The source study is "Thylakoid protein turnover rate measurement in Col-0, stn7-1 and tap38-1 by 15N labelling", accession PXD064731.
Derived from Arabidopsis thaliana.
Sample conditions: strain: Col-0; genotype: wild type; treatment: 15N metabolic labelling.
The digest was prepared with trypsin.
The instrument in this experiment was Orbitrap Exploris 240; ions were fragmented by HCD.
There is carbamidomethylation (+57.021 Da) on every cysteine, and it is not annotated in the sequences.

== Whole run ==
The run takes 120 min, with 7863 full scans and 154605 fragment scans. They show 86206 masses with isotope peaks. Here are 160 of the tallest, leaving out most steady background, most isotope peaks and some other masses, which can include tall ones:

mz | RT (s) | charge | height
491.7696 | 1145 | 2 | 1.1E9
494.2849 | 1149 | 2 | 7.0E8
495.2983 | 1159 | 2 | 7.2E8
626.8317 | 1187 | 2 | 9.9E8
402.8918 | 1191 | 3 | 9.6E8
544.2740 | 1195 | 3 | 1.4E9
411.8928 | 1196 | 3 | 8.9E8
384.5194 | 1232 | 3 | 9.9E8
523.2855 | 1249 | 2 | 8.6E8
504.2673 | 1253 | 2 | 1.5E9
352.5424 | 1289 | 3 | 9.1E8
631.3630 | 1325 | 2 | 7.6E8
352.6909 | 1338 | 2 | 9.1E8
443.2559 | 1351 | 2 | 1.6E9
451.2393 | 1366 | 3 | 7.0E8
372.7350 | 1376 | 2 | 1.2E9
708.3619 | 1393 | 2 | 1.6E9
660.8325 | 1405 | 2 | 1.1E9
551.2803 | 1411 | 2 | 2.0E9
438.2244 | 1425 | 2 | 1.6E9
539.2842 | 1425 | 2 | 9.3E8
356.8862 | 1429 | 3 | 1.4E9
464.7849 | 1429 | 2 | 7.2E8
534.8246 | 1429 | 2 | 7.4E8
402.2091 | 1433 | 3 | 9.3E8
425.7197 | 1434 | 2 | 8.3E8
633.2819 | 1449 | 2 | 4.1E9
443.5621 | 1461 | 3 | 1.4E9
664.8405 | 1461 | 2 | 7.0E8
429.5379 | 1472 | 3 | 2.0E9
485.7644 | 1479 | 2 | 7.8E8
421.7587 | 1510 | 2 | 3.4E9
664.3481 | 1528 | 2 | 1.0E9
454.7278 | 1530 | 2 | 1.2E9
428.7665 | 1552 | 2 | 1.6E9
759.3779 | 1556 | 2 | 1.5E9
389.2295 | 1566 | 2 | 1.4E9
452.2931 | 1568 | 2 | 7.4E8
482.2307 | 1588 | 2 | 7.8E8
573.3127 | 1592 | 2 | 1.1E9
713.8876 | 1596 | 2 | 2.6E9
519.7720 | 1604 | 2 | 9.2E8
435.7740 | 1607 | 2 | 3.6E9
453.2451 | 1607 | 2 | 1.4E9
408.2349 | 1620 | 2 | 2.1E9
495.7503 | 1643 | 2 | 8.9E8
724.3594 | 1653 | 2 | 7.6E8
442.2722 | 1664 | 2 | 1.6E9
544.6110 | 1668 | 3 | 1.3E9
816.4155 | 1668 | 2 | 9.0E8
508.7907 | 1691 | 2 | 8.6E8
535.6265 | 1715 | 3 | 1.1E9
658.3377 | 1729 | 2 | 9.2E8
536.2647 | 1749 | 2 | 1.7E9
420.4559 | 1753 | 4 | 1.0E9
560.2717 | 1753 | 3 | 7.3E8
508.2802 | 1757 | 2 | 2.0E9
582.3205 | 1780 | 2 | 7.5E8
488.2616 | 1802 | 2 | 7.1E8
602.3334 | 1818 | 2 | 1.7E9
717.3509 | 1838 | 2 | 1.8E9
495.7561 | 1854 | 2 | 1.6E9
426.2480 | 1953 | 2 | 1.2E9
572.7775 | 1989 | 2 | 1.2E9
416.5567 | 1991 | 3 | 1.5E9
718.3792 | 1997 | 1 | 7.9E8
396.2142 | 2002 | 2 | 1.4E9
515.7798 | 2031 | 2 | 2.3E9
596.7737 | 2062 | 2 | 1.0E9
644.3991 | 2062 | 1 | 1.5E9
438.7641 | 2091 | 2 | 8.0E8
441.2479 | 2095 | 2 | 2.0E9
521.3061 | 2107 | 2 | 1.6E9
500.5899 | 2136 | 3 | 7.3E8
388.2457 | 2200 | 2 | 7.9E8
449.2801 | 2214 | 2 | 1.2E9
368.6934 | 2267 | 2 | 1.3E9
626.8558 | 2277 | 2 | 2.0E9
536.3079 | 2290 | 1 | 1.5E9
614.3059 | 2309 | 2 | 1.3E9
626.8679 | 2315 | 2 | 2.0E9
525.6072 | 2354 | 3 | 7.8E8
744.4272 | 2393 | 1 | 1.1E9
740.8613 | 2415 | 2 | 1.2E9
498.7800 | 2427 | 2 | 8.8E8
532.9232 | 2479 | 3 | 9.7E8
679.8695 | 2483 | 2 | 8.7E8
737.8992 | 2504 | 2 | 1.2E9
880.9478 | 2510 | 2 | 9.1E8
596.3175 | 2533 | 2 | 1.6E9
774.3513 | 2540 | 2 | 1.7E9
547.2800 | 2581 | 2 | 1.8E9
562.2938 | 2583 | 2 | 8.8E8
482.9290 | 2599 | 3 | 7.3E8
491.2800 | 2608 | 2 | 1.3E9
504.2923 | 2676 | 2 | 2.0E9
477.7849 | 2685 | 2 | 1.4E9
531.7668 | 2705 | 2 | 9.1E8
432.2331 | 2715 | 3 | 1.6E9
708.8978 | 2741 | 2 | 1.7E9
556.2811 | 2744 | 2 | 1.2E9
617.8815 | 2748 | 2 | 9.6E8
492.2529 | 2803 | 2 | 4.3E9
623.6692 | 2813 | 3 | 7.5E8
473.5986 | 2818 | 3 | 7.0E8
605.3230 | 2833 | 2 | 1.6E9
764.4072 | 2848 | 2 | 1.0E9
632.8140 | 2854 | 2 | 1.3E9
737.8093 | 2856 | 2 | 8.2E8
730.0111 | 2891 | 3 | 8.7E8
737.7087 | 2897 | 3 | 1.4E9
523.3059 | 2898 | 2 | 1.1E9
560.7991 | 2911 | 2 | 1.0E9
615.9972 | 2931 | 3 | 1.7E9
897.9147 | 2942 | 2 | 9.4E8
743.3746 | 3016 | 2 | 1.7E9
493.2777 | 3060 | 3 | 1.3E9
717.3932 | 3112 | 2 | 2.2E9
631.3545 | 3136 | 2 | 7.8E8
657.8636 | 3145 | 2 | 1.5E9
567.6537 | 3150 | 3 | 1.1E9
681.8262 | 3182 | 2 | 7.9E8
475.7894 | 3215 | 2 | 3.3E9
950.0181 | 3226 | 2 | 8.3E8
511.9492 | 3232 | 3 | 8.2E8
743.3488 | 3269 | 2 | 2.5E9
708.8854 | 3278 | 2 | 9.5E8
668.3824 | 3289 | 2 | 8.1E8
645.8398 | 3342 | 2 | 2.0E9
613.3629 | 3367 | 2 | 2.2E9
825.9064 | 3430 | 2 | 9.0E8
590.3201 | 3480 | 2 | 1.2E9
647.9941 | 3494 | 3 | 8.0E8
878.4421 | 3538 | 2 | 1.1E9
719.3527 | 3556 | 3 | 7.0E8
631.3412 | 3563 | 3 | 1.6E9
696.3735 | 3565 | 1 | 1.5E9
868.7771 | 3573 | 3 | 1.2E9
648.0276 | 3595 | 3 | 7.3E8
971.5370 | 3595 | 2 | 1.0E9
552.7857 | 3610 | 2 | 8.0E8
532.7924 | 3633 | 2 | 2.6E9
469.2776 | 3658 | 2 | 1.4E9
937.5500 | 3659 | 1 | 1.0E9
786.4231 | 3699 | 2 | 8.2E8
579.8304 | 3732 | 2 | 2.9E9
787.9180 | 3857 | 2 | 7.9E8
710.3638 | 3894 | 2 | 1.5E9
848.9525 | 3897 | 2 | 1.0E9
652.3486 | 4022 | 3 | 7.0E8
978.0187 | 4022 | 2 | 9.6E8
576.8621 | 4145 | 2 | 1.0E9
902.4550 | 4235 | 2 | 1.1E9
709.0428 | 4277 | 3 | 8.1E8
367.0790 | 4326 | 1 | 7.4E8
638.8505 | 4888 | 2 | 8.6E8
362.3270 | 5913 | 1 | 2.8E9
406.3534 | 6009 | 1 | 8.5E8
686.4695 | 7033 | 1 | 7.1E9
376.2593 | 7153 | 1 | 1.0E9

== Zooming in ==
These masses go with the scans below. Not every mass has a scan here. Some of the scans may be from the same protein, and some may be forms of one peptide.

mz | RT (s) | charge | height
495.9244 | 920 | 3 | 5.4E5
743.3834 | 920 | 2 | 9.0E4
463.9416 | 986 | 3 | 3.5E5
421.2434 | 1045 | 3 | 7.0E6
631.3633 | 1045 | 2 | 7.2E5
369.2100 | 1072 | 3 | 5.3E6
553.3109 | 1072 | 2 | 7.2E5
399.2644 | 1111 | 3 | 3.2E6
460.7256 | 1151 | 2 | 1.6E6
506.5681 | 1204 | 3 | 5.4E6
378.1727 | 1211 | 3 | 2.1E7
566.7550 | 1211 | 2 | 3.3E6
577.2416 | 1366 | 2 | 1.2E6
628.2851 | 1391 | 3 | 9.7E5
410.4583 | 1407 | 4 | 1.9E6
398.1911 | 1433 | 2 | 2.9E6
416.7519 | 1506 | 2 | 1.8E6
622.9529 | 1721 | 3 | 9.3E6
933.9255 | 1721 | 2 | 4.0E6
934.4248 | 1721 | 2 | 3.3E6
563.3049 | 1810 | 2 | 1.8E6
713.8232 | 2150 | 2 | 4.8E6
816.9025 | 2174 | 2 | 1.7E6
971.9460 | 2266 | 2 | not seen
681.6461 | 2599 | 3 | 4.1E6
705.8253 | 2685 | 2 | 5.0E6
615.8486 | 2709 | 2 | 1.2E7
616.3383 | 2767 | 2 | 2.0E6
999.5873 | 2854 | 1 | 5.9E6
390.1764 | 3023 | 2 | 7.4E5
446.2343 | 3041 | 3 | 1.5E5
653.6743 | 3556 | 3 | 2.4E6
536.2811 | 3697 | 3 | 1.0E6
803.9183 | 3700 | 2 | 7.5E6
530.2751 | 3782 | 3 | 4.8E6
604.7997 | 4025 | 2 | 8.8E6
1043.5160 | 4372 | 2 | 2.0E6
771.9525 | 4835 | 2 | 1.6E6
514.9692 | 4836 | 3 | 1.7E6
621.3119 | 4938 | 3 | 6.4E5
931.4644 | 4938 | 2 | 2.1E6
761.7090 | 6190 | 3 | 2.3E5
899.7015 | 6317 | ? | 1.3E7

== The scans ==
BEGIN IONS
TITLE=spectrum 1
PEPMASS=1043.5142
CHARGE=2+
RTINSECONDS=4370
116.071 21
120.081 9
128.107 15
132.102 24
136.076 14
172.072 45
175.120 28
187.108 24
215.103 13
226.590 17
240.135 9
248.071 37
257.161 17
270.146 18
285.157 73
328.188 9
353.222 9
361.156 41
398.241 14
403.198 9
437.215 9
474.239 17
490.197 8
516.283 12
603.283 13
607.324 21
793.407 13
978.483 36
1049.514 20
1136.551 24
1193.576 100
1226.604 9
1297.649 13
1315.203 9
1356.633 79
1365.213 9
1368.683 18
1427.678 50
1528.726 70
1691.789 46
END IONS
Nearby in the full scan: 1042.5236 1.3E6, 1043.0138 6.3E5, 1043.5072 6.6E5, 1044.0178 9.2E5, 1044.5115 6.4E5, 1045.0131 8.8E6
Top hit: SCILEPLIEQMQKEEAAP
Confidence: 90%
Alternatives: nothing close
Fragment assignments: [(361.156, "b3"), (248.071, "b2"), (187.108, "y2"), (116.071, "y1"), (1368.683, "y12-H2O"), (474.239, "b4"), (603.283, "b5"), (240.135, "y3-H2O")]

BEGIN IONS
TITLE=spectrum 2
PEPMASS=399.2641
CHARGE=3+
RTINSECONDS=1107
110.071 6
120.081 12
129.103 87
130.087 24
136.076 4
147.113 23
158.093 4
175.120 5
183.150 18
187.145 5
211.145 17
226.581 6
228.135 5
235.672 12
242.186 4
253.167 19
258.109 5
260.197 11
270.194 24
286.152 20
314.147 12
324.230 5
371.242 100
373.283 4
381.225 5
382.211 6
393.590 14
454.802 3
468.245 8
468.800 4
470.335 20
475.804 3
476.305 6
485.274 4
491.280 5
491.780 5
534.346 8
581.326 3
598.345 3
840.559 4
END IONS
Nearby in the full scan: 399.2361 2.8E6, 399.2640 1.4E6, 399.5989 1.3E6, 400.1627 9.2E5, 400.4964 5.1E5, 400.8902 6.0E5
Top hit: KVQEIKPIIK
Confidence: 99%
Alternatives: nothing close
Fragment assignments: [(129.103, "y1-H2O"), (130.087, "y1-NH3"), (147.113, "y1"), (470.335, "y4"), (211.145, "b2-NH3"), (393.590, "parent-NH3+++"), (235.672, "y4++"), (260.197, "y2"), (468.245, "b4-NH3"), (534.346, "y9++"), (187.145, "y3++"), (324.230, "int(PII)"), (485.274, "b4"), (840.559, "y7"), (468.800, "b8++"), (373.283, "y3"), (242.186, "y2-H2O"), (581.326, "b5-NH3"), (475.804, "y8-H2O++")]

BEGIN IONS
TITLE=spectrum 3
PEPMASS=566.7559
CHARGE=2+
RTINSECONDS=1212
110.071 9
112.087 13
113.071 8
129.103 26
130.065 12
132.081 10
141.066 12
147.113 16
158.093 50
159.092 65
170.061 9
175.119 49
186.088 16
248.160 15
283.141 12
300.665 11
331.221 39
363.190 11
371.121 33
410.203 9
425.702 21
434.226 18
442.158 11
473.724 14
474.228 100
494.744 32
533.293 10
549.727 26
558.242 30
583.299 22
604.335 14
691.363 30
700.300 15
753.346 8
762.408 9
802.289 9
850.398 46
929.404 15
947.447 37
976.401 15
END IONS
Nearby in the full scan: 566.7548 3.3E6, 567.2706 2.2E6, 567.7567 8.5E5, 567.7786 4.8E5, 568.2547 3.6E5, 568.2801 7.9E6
Top hit: [Gln->pyro-Glu]-QGSDASAVATDK
Confidence: 90%
Alternatives: nothing close
Fragment assignments: [(474.228, "y10-NH3++"), (947.447, "y10-NH3"), (371.121, "b4"), (691.363, "y7"), (558.242, "parent-NH3++"), (129.103, "y1-H2O"), (434.226, "y4"), (147.113, "y1"), (473.724, "y10-H2O++"), (604.335, "y6"), (141.066, "a2"), (442.158, "b5"), (363.190, "y3"), (533.293, "y5"), (762.408, "y8")]

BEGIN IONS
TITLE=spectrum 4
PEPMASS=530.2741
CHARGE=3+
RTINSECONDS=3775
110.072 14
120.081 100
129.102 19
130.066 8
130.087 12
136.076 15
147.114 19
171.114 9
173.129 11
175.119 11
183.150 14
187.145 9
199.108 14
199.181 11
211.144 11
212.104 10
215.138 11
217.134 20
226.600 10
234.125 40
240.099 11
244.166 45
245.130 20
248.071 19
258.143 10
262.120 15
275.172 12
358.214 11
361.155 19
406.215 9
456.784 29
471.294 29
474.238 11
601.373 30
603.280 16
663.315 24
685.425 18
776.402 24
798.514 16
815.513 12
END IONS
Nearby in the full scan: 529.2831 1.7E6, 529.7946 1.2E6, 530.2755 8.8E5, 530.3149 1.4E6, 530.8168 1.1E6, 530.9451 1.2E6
Compared with scan 1, the neutral mass is about 497.21 Da lighter. The peaks in common include that scan's b2, b3, b4 and b5.
Top hit: SCILEPLIEQMQK
Confidence: 99%
Alternatives: nothing close
Fragment assignments: [(776.402, "y6"), (663.315, "y5"), (248.071, "b2"), (147.114, "y1"), (129.102, "y1-H2O"), (361.155, "b3"), (603.280, "b5"), (130.087, "y1-NH3"), (275.172, "y2"), (474.238, "b4"), (258.143, "y2-NH3"), (406.215, "y3")]

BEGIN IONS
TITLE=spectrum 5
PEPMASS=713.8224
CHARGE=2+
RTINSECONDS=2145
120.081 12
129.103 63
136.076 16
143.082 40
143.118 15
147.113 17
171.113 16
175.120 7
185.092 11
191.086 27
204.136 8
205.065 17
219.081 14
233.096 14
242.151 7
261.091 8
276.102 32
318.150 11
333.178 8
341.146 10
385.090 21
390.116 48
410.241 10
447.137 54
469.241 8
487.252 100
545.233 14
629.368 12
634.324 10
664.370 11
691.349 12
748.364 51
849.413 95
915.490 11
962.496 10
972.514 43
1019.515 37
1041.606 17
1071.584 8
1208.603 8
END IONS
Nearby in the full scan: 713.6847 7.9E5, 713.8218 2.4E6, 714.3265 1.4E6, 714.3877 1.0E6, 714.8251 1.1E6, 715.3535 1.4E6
Top hit: EMM[Oxidation]GLTGGFPGGEK
Confidence: 98%
Alternatives: nothing close
Fragment assignments: [(487.252, "y5"), (849.413, "y9"), (129.103, "y1-H2O"), (447.137, "b4-H2O"), (748.364, "y8"), (390.116, "b3-H2O"), (1019.515, "y11"), (147.113, "y1"), (205.065, "int(M[Oxidation]G)"), (233.096, "a2"), (691.349, "y7"), (120.081, "Imm-F"), (318.150, "int(M[Oxidation]GL)"), (341.146, "int(PGGE)"), (962.496, "y10"), (634.324, "y6"), (469.241, "y5-H2O"), (333.178, "y3"), (261.091, "b2")]
Another precursor seems to contribute: LGANVGSAQGPTGLGK (2+), giving b2 171.113, y2 204.136, b3 242.151, y10 915.490, y11 972.514, y12 1071.584

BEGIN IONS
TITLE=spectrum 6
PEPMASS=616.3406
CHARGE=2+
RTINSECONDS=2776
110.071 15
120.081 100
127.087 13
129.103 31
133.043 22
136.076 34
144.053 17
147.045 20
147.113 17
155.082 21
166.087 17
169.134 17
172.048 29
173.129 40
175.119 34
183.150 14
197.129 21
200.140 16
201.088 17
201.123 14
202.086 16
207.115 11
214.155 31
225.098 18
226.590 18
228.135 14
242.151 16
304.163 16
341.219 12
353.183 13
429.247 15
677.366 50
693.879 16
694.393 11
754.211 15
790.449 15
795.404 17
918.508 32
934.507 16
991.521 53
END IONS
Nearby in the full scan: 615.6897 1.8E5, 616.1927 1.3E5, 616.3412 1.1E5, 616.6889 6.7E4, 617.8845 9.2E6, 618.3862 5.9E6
Top hit: EALGALPLYQ[Deamidated]R
Confidence: 98%
Alternatives: nothing close
Fragment assignments: [(677.366, "y5"), (136.076, "Imm-Y"), (175.119, "y1"), (918.508, "y8"), (201.088, "b2"), (242.151, "int(ALG)"), (304.163, "y2"), (790.449, "y6"), (353.183, "b4-H2O")]

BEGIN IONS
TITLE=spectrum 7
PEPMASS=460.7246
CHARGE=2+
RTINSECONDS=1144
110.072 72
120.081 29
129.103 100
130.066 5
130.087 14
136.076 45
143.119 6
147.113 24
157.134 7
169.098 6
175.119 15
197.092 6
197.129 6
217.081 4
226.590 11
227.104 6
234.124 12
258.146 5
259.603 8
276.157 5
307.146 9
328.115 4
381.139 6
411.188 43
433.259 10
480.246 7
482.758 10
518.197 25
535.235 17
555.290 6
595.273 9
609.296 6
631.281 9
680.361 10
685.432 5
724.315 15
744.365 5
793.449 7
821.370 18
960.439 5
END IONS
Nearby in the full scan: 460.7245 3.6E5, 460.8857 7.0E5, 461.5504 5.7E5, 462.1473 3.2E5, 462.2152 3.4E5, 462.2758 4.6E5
Top hit: VPEDGFEK
Confidence: 99%
Alternatives: nothing close
Fragment assignments: [(129.103, "y1-H2O"), (411.188, "y7++"), (120.081, "Imm-F"), (147.113, "y1"), (821.370, "y7"), (724.315, "y6"), (130.087, "y1-NH3"), (595.273, "y5"), (480.246, "y4"), (197.129, "b2"), (276.157, "y2"), (258.146, "y2-H2O")]

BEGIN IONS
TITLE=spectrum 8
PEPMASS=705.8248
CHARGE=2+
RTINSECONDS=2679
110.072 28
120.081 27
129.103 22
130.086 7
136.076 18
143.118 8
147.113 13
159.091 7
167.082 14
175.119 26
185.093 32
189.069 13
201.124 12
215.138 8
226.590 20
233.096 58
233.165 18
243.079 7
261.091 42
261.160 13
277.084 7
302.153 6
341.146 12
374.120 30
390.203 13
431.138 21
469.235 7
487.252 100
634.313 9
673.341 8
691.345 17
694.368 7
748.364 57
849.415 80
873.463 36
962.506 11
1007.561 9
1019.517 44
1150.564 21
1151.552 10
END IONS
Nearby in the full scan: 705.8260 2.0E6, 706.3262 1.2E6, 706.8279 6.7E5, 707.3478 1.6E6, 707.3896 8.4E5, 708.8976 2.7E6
Against scan 5, this peptide measures about 16.00 Da lighter. Shared peaks include that scan's y1, y5, y6, y7, y8, y9, y10 and y11.
Top hit: EMMGLTGGFPGGEK
Confidence: 99%
Alternatives: nothing close
Fragment assignments: [(487.252, "y5"), (849.415, "y9"), (233.096, "a2"), (748.364, "y8"), (1019.517, "y11"), (261.091, "b2"), (374.120, "b3-H2O"), (120.081, "Imm-F"), (129.103, "y1-H2O"), (431.138, "b4-H2O"), (1150.564, "y12"), (691.345, "y7"), (147.113, "y1"), (189.069, "int(MG)"), (390.203, "y4"), (341.146, "int(PGGE)"), (962.506, "y10"), (634.313, "y6"), (215.138, "int(LT)"), (673.341, "y7-H2O"), (130.086, "y1-NH3"), (243.079, "b2-H2O"), (302.153, "int(MGL)")]

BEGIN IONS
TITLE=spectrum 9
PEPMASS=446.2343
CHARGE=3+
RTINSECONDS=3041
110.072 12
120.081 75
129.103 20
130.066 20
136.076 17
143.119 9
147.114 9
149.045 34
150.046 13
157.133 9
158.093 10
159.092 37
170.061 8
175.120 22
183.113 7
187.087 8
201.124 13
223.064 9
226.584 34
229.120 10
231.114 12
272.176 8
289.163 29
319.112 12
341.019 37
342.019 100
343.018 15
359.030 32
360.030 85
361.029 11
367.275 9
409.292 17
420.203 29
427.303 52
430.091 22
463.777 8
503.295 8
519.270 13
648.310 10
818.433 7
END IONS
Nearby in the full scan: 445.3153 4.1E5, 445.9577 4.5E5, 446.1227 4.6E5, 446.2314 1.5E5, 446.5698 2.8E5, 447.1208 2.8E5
Top hit: KFNLWEVMGGR
Confidence: 99%
Alternatives: nothing close
Fragment assignments: [(120.081, "Imm-F"), (159.092, "Imm-W"), (289.163, "y3"), (420.203, "y4"), (175.120, "y1"), (519.270, "y5"), (648.310, "y6"), (158.093, "y1-NH3"), (503.295, "b4"), (818.433, "b6")]

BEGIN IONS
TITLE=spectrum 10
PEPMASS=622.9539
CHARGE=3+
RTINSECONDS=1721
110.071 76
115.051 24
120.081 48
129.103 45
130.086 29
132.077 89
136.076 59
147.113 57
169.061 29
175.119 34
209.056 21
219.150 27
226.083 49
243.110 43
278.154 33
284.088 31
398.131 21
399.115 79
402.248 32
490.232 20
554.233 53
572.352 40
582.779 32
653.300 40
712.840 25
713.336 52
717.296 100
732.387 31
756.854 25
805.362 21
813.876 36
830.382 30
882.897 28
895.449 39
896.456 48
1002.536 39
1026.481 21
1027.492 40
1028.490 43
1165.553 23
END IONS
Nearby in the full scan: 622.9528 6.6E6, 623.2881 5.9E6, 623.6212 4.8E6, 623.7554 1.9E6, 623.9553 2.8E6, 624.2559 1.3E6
Top hit: NQNSPYHMYCGIVQR
Confidence: 99%
Alternatives: nothing close
Fragment assignments: [(110.071, "Imm-H"), (136.076, "Imm-Y"), (226.083, "b2-NH3"), (243.110, "b2"), (572.352, "y5"), (895.449, "y7"), (175.119, "y1"), (402.248, "y3"), (732.387, "y6"), (1026.481, "y8")]

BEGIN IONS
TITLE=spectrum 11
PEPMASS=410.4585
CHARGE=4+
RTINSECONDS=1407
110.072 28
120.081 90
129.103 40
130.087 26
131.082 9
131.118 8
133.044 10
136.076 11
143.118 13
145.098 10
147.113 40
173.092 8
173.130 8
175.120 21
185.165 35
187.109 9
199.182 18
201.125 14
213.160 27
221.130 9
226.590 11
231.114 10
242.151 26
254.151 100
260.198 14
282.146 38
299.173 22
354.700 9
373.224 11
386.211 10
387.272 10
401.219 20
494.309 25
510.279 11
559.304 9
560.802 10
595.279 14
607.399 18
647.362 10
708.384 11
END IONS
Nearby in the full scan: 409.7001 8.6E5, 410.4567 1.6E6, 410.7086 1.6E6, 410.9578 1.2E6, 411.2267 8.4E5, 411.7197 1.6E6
Top hit: LSCGTGGMHHDLLLK
Confidence: 90%
Alternatives: nothing close
Fragment assignments: [(129.103, "y1-H2O"), (147.113, "y1"), (110.072, "Imm-H"), (130.087, "y1-NH3"), (260.198, "y2"), (201.125, "b2"), (560.802, "y10++"), (133.044, "Imm-C(cam)"), (173.130, "a2")]

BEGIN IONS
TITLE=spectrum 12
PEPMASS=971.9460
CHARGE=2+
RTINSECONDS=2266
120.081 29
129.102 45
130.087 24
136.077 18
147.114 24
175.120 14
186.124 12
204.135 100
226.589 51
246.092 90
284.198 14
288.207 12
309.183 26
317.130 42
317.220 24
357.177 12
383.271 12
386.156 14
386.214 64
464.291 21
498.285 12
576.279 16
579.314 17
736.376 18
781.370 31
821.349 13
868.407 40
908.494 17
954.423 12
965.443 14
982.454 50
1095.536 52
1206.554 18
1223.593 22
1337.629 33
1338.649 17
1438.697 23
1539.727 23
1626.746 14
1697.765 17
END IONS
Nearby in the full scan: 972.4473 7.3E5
Top hit: MNASTTNQLNSSDDFLGK
Confidence: 99%
Alternatives: nothing close
Fragment assignments: [(204.135, "y2"), (246.092, "b2"), (1095.536, "y10"), (982.454, "y9"), (129.102, "y1-H2O"), (317.130, "b3"), (868.407, "y8"), (1337.629, "y12"), (781.370, "y7"), (120.081, "Imm-F"), (147.114, "y1"), (317.220, "y3"), (130.087, "y1-NH3"), (1438.697, "y13"), (1539.727, "y14"), (1223.593, "y11"), (464.291, "y4"), (1206.554, "y11-NH3"), (1697.765, "y16"), (579.314, "y5"), (1626.746, "y15"), (386.156, "b4-H2O"), (186.124, "y2-H2O")]

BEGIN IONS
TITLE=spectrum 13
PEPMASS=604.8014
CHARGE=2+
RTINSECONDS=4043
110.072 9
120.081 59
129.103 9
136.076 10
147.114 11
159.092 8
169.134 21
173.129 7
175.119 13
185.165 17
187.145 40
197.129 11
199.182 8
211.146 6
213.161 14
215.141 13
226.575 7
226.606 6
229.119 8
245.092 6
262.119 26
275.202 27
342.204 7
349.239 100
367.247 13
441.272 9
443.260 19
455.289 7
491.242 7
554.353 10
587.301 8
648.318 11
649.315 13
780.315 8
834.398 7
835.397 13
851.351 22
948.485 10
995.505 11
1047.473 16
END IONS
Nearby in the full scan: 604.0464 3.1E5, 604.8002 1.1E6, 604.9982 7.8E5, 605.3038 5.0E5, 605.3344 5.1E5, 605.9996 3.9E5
Top hit: FNLWEVMGGR
Confidence: 90%
Alternatives: nothing close
Fragment assignments: [(120.081, "Imm-F"), (262.119, "b2"), (175.119, "y1"), (648.318, "y6"), (159.092, "Imm-W"), (834.398, "y7"), (245.092, "b2-NH3")]
Another precursor seems to contribute: IVVELIVPVACEQGMR (3+), giving b2 213.161, b4 441.272, y4 491.242, b5 554.353, y6 780.315, y7 851.351, y9 1047.473

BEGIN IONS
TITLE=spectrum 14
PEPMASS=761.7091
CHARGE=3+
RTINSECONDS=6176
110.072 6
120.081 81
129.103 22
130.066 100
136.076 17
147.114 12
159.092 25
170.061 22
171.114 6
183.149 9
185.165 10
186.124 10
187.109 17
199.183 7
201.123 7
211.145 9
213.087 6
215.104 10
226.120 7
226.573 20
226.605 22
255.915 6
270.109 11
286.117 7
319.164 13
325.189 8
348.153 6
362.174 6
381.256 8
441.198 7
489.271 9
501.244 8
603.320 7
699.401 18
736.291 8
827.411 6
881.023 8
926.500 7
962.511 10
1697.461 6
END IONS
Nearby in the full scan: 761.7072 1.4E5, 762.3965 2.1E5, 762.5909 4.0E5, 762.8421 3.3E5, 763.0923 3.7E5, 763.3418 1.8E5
Top hit: no confident match

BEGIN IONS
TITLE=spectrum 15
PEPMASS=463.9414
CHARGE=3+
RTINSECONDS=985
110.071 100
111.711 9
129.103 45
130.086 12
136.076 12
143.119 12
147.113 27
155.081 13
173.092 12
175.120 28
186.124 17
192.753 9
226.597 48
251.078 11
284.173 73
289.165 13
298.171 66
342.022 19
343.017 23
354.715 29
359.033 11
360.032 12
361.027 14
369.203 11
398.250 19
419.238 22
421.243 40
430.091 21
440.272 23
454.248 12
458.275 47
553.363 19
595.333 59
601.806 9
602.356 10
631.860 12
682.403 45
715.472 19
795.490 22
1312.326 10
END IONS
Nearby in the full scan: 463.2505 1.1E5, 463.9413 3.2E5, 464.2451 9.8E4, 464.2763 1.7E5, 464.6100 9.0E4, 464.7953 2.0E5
Top hit: RLTSHLELHRK
Confidence: 99%
Alternatives: nothing close
Fragment assignments: [(110.071, "Imm-H"), (298.171, "b5++"), (595.333, "b5"), (458.275, "b4"), (129.103, "y1-H2O"), (682.403, "y5"), (354.715, "b6++"), (147.113, "y1"), (440.272, "y3"), (795.490, "y6"), (419.238, "b7++"), (398.250, "y6++"), (553.363, "y4"), (186.124, "b3++"), (289.165, "b5-H2O++"), (130.086, "y1-NH3")]

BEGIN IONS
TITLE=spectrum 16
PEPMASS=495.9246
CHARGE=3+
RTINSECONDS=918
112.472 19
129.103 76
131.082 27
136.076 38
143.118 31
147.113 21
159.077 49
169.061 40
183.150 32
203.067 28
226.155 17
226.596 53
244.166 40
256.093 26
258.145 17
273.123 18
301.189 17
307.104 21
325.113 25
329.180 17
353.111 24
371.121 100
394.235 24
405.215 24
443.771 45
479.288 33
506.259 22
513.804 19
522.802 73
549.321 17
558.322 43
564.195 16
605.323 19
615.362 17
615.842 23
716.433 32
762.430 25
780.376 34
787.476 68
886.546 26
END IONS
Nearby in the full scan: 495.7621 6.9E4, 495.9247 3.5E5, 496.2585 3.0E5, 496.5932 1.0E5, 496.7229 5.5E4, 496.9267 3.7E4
Relative to scan 3, this peptide measures about 353.25 Da heavier. The peaks in common include that scan's b4 and y1. Shifted by that mass: scan 3's y3 to 716.433 (y6 here), y4 to 787.476 (y7 here), y5 to 886.546 (y8 here).
Top hit: [Gln->pyro-Glu]-QGSDASAVATDKKPK
Confidence: 99%
Alternatives: nothing close
Fragment assignments: [(371.121, "b4"), (129.103, "y1-H2O"), (522.802, "y10++"), (787.476, "y7"), (159.077, "int(AS)"), (443.771, "y8++"), (558.322, "y11++"), (169.061, "b2"), (244.166, "y2"), (479.288, "y9++"), (716.433, "y6"), (203.067, "int(SD)"), (131.082, "int(AS-CO)"), (256.093, "b3"), (886.546, "y8"), (353.111, "b4-H2O"), (394.235, "y7++"), (615.842, "y12++"), (147.113, "y1"), (513.804, "y10-H2O++"), (549.321, "y11-H2O++"), (258.145, "int(SAV)"), (226.155, "y2-H2O")]

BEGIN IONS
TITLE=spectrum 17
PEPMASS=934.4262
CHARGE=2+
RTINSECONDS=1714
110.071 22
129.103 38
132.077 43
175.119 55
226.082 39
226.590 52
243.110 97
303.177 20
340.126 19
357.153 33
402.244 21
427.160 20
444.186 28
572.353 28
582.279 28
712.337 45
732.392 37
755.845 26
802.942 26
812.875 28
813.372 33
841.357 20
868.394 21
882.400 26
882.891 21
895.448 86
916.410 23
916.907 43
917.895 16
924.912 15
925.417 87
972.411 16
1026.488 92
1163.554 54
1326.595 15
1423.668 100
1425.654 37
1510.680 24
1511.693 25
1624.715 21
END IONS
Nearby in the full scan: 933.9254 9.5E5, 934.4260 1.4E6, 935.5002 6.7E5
Top hit: NQNSPYHMYCGIVQR at M+1
Confidence: 99%
Alternatives: nothing close
Fragment assignments: [(1423.668, "y11"), (243.110, "b2"), (1026.488, "y8"), (925.417, "parent-NH3++"), (895.448, "y7"), (175.119, "y1"), (1163.554, "y9"), (712.337, "y11++"), (226.082, "b2-NH3"), (732.392, "y6"), (813.372, "y13++ iso1"), (357.153, "b3"), (812.875, "y13++"), (444.186, "b4"), (582.279, "y9++"), (572.353, "y5"), (755.845, "y12++"), (1511.693, "y12 iso1"), (1510.680, "y12"), (110.071, "Imm-H"), (402.244, "y3"), (868.394, "y14-NH3++"), (1624.715, "y13"), (303.177, "y2"), (841.357, "b7"), (427.160, "b4-NH3"), (340.126, "b3-NH3"), (972.411, "b8"), (924.912, "parent-H2O++"), (1326.595, "y10")]

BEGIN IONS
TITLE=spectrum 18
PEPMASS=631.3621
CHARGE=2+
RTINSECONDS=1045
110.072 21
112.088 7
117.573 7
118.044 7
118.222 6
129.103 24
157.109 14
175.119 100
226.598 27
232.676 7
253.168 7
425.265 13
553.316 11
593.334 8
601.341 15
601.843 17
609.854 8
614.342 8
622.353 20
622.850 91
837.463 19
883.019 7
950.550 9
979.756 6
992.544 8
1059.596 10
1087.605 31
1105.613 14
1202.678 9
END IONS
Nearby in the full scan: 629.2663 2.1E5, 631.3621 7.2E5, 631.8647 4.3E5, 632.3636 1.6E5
Top hit: RLTSHLELHR
Confidence: 98%
Alternatives: nothing close
Fragment assignments: [(175.119, "y1"), (622.850, "parent-NH3++"), (1087.605, "b9"), (110.072, "Imm-H"), (622.353, "parent-H2O++"), (837.463, "b7"), (157.109, "y1-H2O"), (1105.613, "y9"), (425.265, "y3"), (553.316, "y9++"), (950.550, "b8"), (992.544, "y8"), (112.088, "Imm-R-NH3"), (253.168, "b2-NH3")]

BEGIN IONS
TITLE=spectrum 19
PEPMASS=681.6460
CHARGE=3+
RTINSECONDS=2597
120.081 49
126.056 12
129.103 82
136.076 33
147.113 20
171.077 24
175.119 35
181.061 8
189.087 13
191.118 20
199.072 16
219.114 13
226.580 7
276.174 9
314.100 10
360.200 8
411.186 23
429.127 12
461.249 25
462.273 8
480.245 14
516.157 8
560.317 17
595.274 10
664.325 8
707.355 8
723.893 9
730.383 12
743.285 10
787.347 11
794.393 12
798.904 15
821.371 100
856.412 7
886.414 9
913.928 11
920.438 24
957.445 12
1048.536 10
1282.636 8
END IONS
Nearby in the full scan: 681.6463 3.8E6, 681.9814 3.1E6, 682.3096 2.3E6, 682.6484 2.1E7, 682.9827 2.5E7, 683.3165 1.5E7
Compared with scan 7, the neutral mass is about 1122.48 Da heavier. Recurring here: scan 7's y1, y4, y5, y7 and y7++.
Top hit: ESDDSNLSFKVPEDGFEK
Confidence: 99%
Alternatives: nothing close
Fragment assignments: [(821.371, "y7"), (129.103, "y1-H2O"), (120.081, "Imm-F"), (920.438, "y8"), (411.186, "y7++"), (147.113, "y1"), (199.072, "b2-H2O"), (798.904, "y14++"), (480.245, "y4"), (189.087, "a2"), (957.445, "y17++"), (429.127, "b4-H2O"), (913.928, "y16++"), (743.285, "b7-H2O"), (1048.536, "y9"), (595.274, "y5"), (314.100, "b3-H2O"), (276.174, "int(FK)"), (462.273, "int(SFKV)"), (1282.636, "y11"), (516.157, "b5-H2O"), (856.412, "y15++")]

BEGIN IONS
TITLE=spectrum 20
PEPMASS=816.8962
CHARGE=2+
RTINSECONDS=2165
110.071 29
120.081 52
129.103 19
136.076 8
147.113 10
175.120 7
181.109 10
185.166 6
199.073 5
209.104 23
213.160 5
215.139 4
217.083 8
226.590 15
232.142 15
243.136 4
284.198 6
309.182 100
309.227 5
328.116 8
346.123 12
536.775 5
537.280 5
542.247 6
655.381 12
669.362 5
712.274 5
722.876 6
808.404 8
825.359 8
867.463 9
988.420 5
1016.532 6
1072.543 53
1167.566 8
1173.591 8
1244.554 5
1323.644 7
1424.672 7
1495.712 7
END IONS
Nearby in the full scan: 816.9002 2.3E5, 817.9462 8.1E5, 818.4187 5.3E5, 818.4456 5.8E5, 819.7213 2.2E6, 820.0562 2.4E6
Top hit: HADCIDLYQQLEK
Confidence: 99%
Alternatives: nothing close
Fragment assignments: [(110.071, "Imm-H"), (209.104, "b2"), (129.103, "y1-H2O"), (181.109, "a2"), (147.113, "y1"), (136.076, "Imm-Y"), (825.359, "b7"), (1495.712, "y12"), (1424.672, "y11"), (988.420, "b8"), (712.274, "b6"), (1244.554, "b10")]

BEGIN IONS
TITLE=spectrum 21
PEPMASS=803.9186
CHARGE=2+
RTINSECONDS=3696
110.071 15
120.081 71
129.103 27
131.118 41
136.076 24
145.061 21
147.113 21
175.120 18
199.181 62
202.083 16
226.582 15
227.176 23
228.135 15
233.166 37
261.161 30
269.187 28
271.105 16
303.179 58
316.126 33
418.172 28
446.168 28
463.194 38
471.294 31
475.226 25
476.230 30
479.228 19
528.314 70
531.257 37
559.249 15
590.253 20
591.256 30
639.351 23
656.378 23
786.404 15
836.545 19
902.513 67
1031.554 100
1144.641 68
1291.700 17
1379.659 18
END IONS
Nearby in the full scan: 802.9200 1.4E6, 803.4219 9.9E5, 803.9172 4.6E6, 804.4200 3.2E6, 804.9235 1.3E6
Top hit: SGGNFLEVFQGPNLK
Confidence: 99%
Alternatives: nothing close
Fragment assignments: [(1031.554, "y9"), (120.081, "Imm-F"), (528.314, "y5"), (1144.641, "y10"), (902.513, "y8"), (463.194, "b5"), (233.166, "int(FL-CO)"), (316.126, "b4"), (471.294, "y4"), (261.161, "int(FL)"), (446.168, "b5-NH3"), (129.103, "y1-H2O"), (656.378, "y6"), (639.351, "y6-NH3"), (145.061, "b2"), (147.113, "y1"), (1291.700, "y11"), (202.083, "b3"), (228.135, "int(NL)"), (559.249, "b6-NH3")]

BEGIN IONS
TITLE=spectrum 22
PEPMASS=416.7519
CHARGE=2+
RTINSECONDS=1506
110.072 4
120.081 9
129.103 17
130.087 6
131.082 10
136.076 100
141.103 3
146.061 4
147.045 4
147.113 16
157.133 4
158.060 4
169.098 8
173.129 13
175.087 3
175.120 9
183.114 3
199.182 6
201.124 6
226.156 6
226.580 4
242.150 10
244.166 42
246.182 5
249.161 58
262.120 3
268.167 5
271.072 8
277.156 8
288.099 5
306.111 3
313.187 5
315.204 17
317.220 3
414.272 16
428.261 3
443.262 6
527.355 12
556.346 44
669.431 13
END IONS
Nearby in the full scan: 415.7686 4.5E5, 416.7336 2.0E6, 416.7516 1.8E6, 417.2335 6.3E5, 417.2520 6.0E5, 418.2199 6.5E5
Top hit: YILQAPK
Confidence: 99%
Alternatives: nothing close
Fragment assignments: [(136.076, "Imm-Y"), (249.161, "a2"), (556.346, "y5"), (244.166, "y2"), (129.103, "y1-H2O"), (315.204, "y3"), (147.113, "y1"), (669.431, "y6"), (242.150, "int(LQ)"), (169.098, "int(AP)"), (277.156, "b2"), (130.087, "y1-NH3"), (226.156, "y2-H2O"), (443.262, "y4"), (313.187, "int(LQA)"), (141.103, "int(AP-CO)")]

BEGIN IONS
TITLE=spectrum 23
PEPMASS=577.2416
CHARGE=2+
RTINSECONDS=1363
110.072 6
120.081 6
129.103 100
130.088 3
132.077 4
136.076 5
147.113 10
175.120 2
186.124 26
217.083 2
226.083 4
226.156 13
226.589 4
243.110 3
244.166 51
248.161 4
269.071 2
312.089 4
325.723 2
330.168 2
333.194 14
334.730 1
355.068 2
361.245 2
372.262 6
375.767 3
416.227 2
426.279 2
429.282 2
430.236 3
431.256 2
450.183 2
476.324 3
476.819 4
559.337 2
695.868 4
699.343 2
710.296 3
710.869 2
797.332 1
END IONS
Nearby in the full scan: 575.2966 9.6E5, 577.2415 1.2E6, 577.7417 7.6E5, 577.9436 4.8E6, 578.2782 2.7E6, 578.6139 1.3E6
Top hit: NQNSPYHMY
Confidence: 65%
Alternatives: nothing close
Fragment assignments: [(110.072, "Imm-H"), (136.076, "Imm-Y"), (226.083, "b2-NH3"), (243.110, "b2"), (710.296, "y5"), (450.183, "y3"), (797.332, "y6")]

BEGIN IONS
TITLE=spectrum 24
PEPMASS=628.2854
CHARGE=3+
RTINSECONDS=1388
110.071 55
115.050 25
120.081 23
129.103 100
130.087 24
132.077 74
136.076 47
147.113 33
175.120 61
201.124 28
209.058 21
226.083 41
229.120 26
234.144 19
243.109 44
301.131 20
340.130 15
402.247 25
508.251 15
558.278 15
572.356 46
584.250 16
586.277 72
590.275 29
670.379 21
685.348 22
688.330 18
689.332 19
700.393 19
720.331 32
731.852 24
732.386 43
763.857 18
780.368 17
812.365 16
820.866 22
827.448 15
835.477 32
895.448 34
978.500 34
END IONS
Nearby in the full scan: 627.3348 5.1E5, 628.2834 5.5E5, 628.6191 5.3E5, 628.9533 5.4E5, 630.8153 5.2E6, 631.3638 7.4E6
Relative to scan 10, this peptide measures about 15.99 Da heavier. The peaks in common include scan 10's b2, y1, y3, y5, y6 and y7.
Top hit: NQNSPYHM[Oxidation]YCGIVQR
Confidence: 99%
Alternatives: nothing close
Fragment assignments: [(175.120, "y1"), (110.071, "Imm-H"), (136.076, "Imm-Y"), (572.356, "y5"), (243.109, "b2"), (732.386, "y6"), (226.083, "b2-NH3"), (895.448, "y7"), (720.331, "y11++"), (590.275, "y9++"), (402.247, "y3"), (731.852, "y12-CH4SO++"), (820.866, "y13++"), (301.131, "int(YH)"), (688.330, "y11-CH4SO++"), (763.857, "y12++"), (812.365, "y13-NH3++"), (340.130, "b3-NH3"), (558.278, "y9-CH4SO++")]

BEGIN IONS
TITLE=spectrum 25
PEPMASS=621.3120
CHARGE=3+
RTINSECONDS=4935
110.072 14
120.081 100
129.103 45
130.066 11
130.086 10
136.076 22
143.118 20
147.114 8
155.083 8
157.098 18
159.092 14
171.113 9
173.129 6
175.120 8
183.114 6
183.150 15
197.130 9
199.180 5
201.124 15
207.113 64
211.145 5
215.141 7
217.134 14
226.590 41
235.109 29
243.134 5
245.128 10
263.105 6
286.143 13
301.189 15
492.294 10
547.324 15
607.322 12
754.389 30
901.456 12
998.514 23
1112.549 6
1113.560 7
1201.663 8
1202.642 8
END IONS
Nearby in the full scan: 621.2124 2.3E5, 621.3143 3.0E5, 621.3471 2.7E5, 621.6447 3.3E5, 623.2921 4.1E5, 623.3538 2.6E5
Top hit: SFVTTDVNPFFDAFVR
Confidence: 99%
Alternatives: nothing close
Fragment assignments: [(120.081, "Imm-F"), (207.113, "a2"), (754.389, "y6"), (235.109, "b2"), (998.514, "y8"), (201.124, "int(VT)"), (217.134, "int(PF-CO)"), (901.456, "y7"), (607.322, "y5"), (245.128, "int(PF)"), (492.294, "y4"), (175.120, "y1"), (1113.560, "y9 iso1"), (183.114, "int(VT-H2O)"), (173.129, "int(VT-CO)"), (1112.549, "y9"), (263.105, "int(FD)")]

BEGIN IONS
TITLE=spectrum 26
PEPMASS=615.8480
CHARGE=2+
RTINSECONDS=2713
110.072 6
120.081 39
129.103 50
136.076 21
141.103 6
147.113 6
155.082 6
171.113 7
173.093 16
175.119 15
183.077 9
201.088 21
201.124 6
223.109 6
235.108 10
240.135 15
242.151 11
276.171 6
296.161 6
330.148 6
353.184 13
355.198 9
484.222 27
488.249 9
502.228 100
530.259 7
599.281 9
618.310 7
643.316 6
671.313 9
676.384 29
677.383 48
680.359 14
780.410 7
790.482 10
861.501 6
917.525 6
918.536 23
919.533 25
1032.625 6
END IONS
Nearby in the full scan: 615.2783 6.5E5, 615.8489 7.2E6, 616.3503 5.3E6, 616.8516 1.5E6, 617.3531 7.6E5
Relative to scan 6, the neutral mass is about 0.99 Da lighter. Shared peaks include scan 6's b2 and y1. Shifted by that mass: that scan's y5 to 676.384, y8 to 917.525.
Top hit: EALGALPLYQR
Confidence: 90%
Alternatives: nothing close
Fragment assignments: [(676.384, "y5"), (136.076, "Imm-Y"), (201.088, "b2"), (173.093, "a2"), (175.119, "y1"), (353.184, "b4-H2O"), (242.151, "int(ALG)"), (183.077, "b2-H2O"), (917.525, "y8"), (296.161, "b3-H2O")]

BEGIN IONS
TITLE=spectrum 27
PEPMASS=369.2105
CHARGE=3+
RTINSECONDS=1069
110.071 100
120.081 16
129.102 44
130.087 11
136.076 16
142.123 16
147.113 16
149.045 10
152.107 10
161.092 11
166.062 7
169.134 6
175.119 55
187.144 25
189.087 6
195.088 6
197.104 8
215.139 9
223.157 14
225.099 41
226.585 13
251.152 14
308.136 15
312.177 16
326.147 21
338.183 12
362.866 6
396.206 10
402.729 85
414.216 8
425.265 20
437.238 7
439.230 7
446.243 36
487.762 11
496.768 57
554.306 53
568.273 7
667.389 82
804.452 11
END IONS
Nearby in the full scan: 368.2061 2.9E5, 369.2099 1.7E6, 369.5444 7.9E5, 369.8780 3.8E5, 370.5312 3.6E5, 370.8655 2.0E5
Top hit: LTSHLELHR
Confidence: 99%
Alternatives: nothing close
Fragment assignments: [(110.071, "Imm-H"), (402.729, "y6++"), (667.389, "y5"), (496.768, "y8++"), (175.119, "y1"), (554.306, "y4"), (225.099, "int(SH)"), (446.243, "y7++"), (187.144, "a2"), (326.147, "int(TSH)"), (425.265, "y3"), (312.177, "y2"), (308.136, "int(TSH-H2O)"), (251.152, "int(HL)"), (223.157, "int(HL-CO)"), (338.183, "int(SHL)"), (161.092, "int(TS-CO)"), (487.762, "y8-H2O++"), (804.452, "y6"), (215.139, "b2"), (197.104, "int(SH-CO)"), (437.238, "y7-H2O++"), (439.230, "b4"), (189.087, "int(TS)")]

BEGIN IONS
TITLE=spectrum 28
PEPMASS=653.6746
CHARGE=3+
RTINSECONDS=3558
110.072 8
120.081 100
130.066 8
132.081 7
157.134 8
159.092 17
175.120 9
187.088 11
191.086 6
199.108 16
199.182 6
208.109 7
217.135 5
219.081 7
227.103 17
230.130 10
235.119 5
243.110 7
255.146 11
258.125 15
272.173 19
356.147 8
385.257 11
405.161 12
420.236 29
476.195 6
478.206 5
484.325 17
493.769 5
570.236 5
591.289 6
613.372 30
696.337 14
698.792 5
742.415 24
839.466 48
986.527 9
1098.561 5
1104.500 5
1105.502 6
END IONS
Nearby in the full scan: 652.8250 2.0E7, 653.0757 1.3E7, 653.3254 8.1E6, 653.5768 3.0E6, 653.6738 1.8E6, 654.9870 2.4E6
Top hit: GANVLLPFGFHCTGMPIK
Confidence: 60%
Alternatives: nothing close
Fragment assignments: [(120.081, "Imm-F"), (696.337, "y12++"), (110.072, "Imm-H"), (243.110, "b3")]

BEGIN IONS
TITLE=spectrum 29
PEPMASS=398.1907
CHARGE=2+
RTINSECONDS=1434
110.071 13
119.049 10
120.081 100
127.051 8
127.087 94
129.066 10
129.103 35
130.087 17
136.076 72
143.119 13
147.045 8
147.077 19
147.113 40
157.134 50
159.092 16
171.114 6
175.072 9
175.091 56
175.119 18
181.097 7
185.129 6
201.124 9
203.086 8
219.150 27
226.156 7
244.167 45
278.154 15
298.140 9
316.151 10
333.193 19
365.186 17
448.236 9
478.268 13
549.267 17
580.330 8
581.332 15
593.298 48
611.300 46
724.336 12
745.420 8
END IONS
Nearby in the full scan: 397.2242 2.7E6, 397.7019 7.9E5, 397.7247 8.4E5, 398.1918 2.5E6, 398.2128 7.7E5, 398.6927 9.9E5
Top hit: AMDLSMK
Confidence: 99%
Alternatives: nothing close
Fragment assignments: [(175.091, "a2"), (593.298, "y5"), (147.113, "y1"), (129.103, "y1-H2O"), (365.186, "y3"), (130.087, "y1-NH3"), (278.154, "y2"), (478.268, "y4"), (724.336, "y6"), (316.151, "int(DLS)"), (298.140, "int(DLS-H2O)"), (203.086, "b2")]

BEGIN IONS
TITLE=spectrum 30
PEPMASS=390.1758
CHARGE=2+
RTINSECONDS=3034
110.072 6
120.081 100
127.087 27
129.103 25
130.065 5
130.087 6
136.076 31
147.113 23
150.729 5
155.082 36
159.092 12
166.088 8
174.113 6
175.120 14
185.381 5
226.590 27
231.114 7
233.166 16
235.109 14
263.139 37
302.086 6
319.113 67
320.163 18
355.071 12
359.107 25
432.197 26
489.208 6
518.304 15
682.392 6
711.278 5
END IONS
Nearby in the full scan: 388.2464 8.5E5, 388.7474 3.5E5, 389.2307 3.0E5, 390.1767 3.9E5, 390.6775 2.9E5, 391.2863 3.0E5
Top hit: none found

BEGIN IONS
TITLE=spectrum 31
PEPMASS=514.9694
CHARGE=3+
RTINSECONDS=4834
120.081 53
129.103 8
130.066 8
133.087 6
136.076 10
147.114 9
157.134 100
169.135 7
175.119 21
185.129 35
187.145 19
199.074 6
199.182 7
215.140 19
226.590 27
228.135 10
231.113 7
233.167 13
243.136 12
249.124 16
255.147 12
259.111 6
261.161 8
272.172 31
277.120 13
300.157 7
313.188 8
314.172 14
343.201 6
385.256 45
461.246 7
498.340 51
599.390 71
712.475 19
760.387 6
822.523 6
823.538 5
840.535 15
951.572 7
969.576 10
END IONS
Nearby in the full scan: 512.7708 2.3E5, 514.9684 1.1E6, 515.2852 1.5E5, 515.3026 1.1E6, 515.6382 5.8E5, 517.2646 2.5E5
Top hit: AIEFLEGALTIIPR
Confidence: 99%
Alternatives: nothing close
Fragment assignments: [(157.134, "a2"), (599.390, "y5"), (120.081, "Imm-F"), (498.340, "y4"), (385.256, "y3"), (185.129, "b2"), (272.172, "y2"), (175.119, "y1"), (187.145, "int(LT-CO)"), (215.140, "int(LT)"), (712.475, "y6"), (249.124, "int(EF-CO)"), (840.535, "y8"), (314.172, "b3"), (277.120, "int(EF)"), (233.167, "int(FL-CO)"), (255.147, "y2-NH3"), (243.136, "int(IE)"), (969.576, "y9"), (261.161, "int(FL)"), (300.157, "int(LEG)"), (461.246, "b4"), (951.572, "y9-H2O"), (343.201, "int(GALT)"), (760.387, "b7"), (822.523, "y8-H2O")]

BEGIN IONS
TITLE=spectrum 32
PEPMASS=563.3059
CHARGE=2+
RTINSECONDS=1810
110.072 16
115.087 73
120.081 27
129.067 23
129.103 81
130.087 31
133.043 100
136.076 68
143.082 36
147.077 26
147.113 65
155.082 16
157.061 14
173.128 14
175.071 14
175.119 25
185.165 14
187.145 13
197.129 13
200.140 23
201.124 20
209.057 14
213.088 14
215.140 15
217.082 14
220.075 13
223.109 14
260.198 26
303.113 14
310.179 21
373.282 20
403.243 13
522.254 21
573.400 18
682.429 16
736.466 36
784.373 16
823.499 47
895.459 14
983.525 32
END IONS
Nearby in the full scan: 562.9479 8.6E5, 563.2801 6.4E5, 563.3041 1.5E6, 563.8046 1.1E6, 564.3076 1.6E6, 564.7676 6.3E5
Top hit: AACSYTVIIK
Confidence: 99%
Alternatives: nothing close
Fragment assignments: [(133.043, "Imm-C(cam)"), (129.103, "y1-H2O"), (115.087, "a2"), (136.076, "Imm-Y"), (147.113, "y1"), (823.499, "y7"), (736.466, "y6"), (143.082, "b2"), (983.525, "y8"), (130.087, "y1-NH3"), (260.198, "y2"), (373.282, "y3"), (201.124, "int(TV)"), (573.400, "y5"), (303.113, "b3"), (173.128, "int(TV-CO)"), (403.243, "y7-H2O++")]

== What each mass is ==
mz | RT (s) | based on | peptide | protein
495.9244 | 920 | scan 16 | [Gln->pyro-Glu]-QGSDASAVATDKKPK | ndhS
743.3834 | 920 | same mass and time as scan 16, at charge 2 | [Gln->pyro-Glu]-QGSDASAVATDKKPK | ndhS
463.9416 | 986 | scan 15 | RLTSHLELHRK | rps15
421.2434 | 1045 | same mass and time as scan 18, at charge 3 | RLTSHLELHR | rps15
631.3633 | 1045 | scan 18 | RLTSHLELHR | rps15
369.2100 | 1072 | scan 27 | LTSHLELHR | rps15
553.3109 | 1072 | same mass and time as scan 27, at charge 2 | LTSHLELHR | rps15
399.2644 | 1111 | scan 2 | KVQEIKPIIK | At1g09620
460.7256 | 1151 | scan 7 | VPEDGFEK | ndhS
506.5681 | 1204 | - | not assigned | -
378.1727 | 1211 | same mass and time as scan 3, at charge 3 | [Gln->pyro-Glu]-QGSDASAVATDK | ndhS
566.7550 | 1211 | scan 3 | [Gln->pyro-Glu]-QGSDASAVATDK | ndhS
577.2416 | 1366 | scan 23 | NQNSPYHMY (uncertain) | ndhS, if the peptide is right
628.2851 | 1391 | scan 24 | NQNSPYHM[Oxidation]YCGIVQR | ndhS
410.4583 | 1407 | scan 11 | LSCGTGGMHHDLLLK | At1g09620
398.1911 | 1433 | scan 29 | AMDLSMK | QCR7-1 (or a close relative)
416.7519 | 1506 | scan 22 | YILQAPK | orf03
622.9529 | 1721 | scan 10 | NQNSPYHMYCGIVQR | ndhS
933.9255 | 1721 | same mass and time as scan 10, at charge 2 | NQNSPYHMYCGIVQR | ndhS
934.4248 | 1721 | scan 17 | NQNSPYHMYCGIVQR at M+1 | ndhS
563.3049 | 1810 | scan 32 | AACSYTVIIK | ATS3A
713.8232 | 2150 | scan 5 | EMM[Oxidation]GLTGGFPGGEK | ndhS
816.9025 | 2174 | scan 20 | HADCIDLYQQLEK | orf03
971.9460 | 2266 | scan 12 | MNASTTNQLNSSDDFLGK | orf03
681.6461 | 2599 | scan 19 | ESDDSNLSFKVPEDGFEK | ndhS
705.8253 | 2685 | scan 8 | EMMGLTGGFPGGEK | ndhS
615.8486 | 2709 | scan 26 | EALGALPLYQR | QCR7-1 (or a close relative)
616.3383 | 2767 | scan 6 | EALGALPLYQ[Deamidated]R | QCR7-1 (or a close relative)
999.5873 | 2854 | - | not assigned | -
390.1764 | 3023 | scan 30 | not assigned | -
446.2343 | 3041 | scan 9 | KFNLWEVMGGR | ndhS
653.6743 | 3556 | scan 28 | GANVLLPFGFHCTGMPIK (uncertain) | At1g09620, if the peptide is right
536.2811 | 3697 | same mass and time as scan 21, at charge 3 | SGGNFLEVFQGPNLK | At5g59250
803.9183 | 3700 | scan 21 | SGGNFLEVFQGPNLK | At5g59250
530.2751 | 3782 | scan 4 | SCILEPLIEQMQK | ndhS
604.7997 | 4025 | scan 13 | FNLWEVMGGR | ndhS
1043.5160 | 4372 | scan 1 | SCILEPLIEQMQKEEAAP | ndhS
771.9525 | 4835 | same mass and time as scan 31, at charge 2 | AIEFLEGALTIIPR | orf03
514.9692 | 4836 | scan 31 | AIEFLEGALTIIPR | orf03
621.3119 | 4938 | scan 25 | SFVTTDVNPFFDAFVR | At1g09620
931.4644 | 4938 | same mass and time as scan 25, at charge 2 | SFVTTDVNPFFDAFVR | At1g09620
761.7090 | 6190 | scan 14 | not assigned | -
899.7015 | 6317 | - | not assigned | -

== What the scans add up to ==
- Scans 1, 3, 4, 5, 7, 8, 9, 10, 13, 16, 17, 19 and 24: 10 peptides of NAD(P)H-quinone oxidoreductase subunit S, chloroplastic (ndhS, Q9T0A4). These scans cover residues 52-62, 96-127, 148-162, 179-193 and 233-250 of its 250 residues. Scan 23 may belong here too.
- Scans 2, 11 and 25: 3 peptides of Leucine--tRNA ligase, cytoplasmic (At1g09620, F4I116). These scans cover residues 208-223, 489-498 and 836-850 of its 1091 residues. Scan 28 may belong here too.
- Scans 6, 26 and 29: 2 peptides of Cytochrome b-c1 complex subunit 7-1, mitochondrial (QCR7-1, Q9SUU5). These scans cover residues 69-75 and 109-119 of its 122 residues. Each could also come from a close relative.
- Scans 12, 20, 22 and 31: 4 peptides of Orf03 protein (orf03, Q38955). These scans cover residues 193-206, 228-240, 256-262 and 298-315 of its 350 residues.
- Scans 15, 18 and 27: 3 peptides of Small ribosomal subunit protein uS15c (rps15, P56805). These scans cover residues 33-43 of its 88 residues.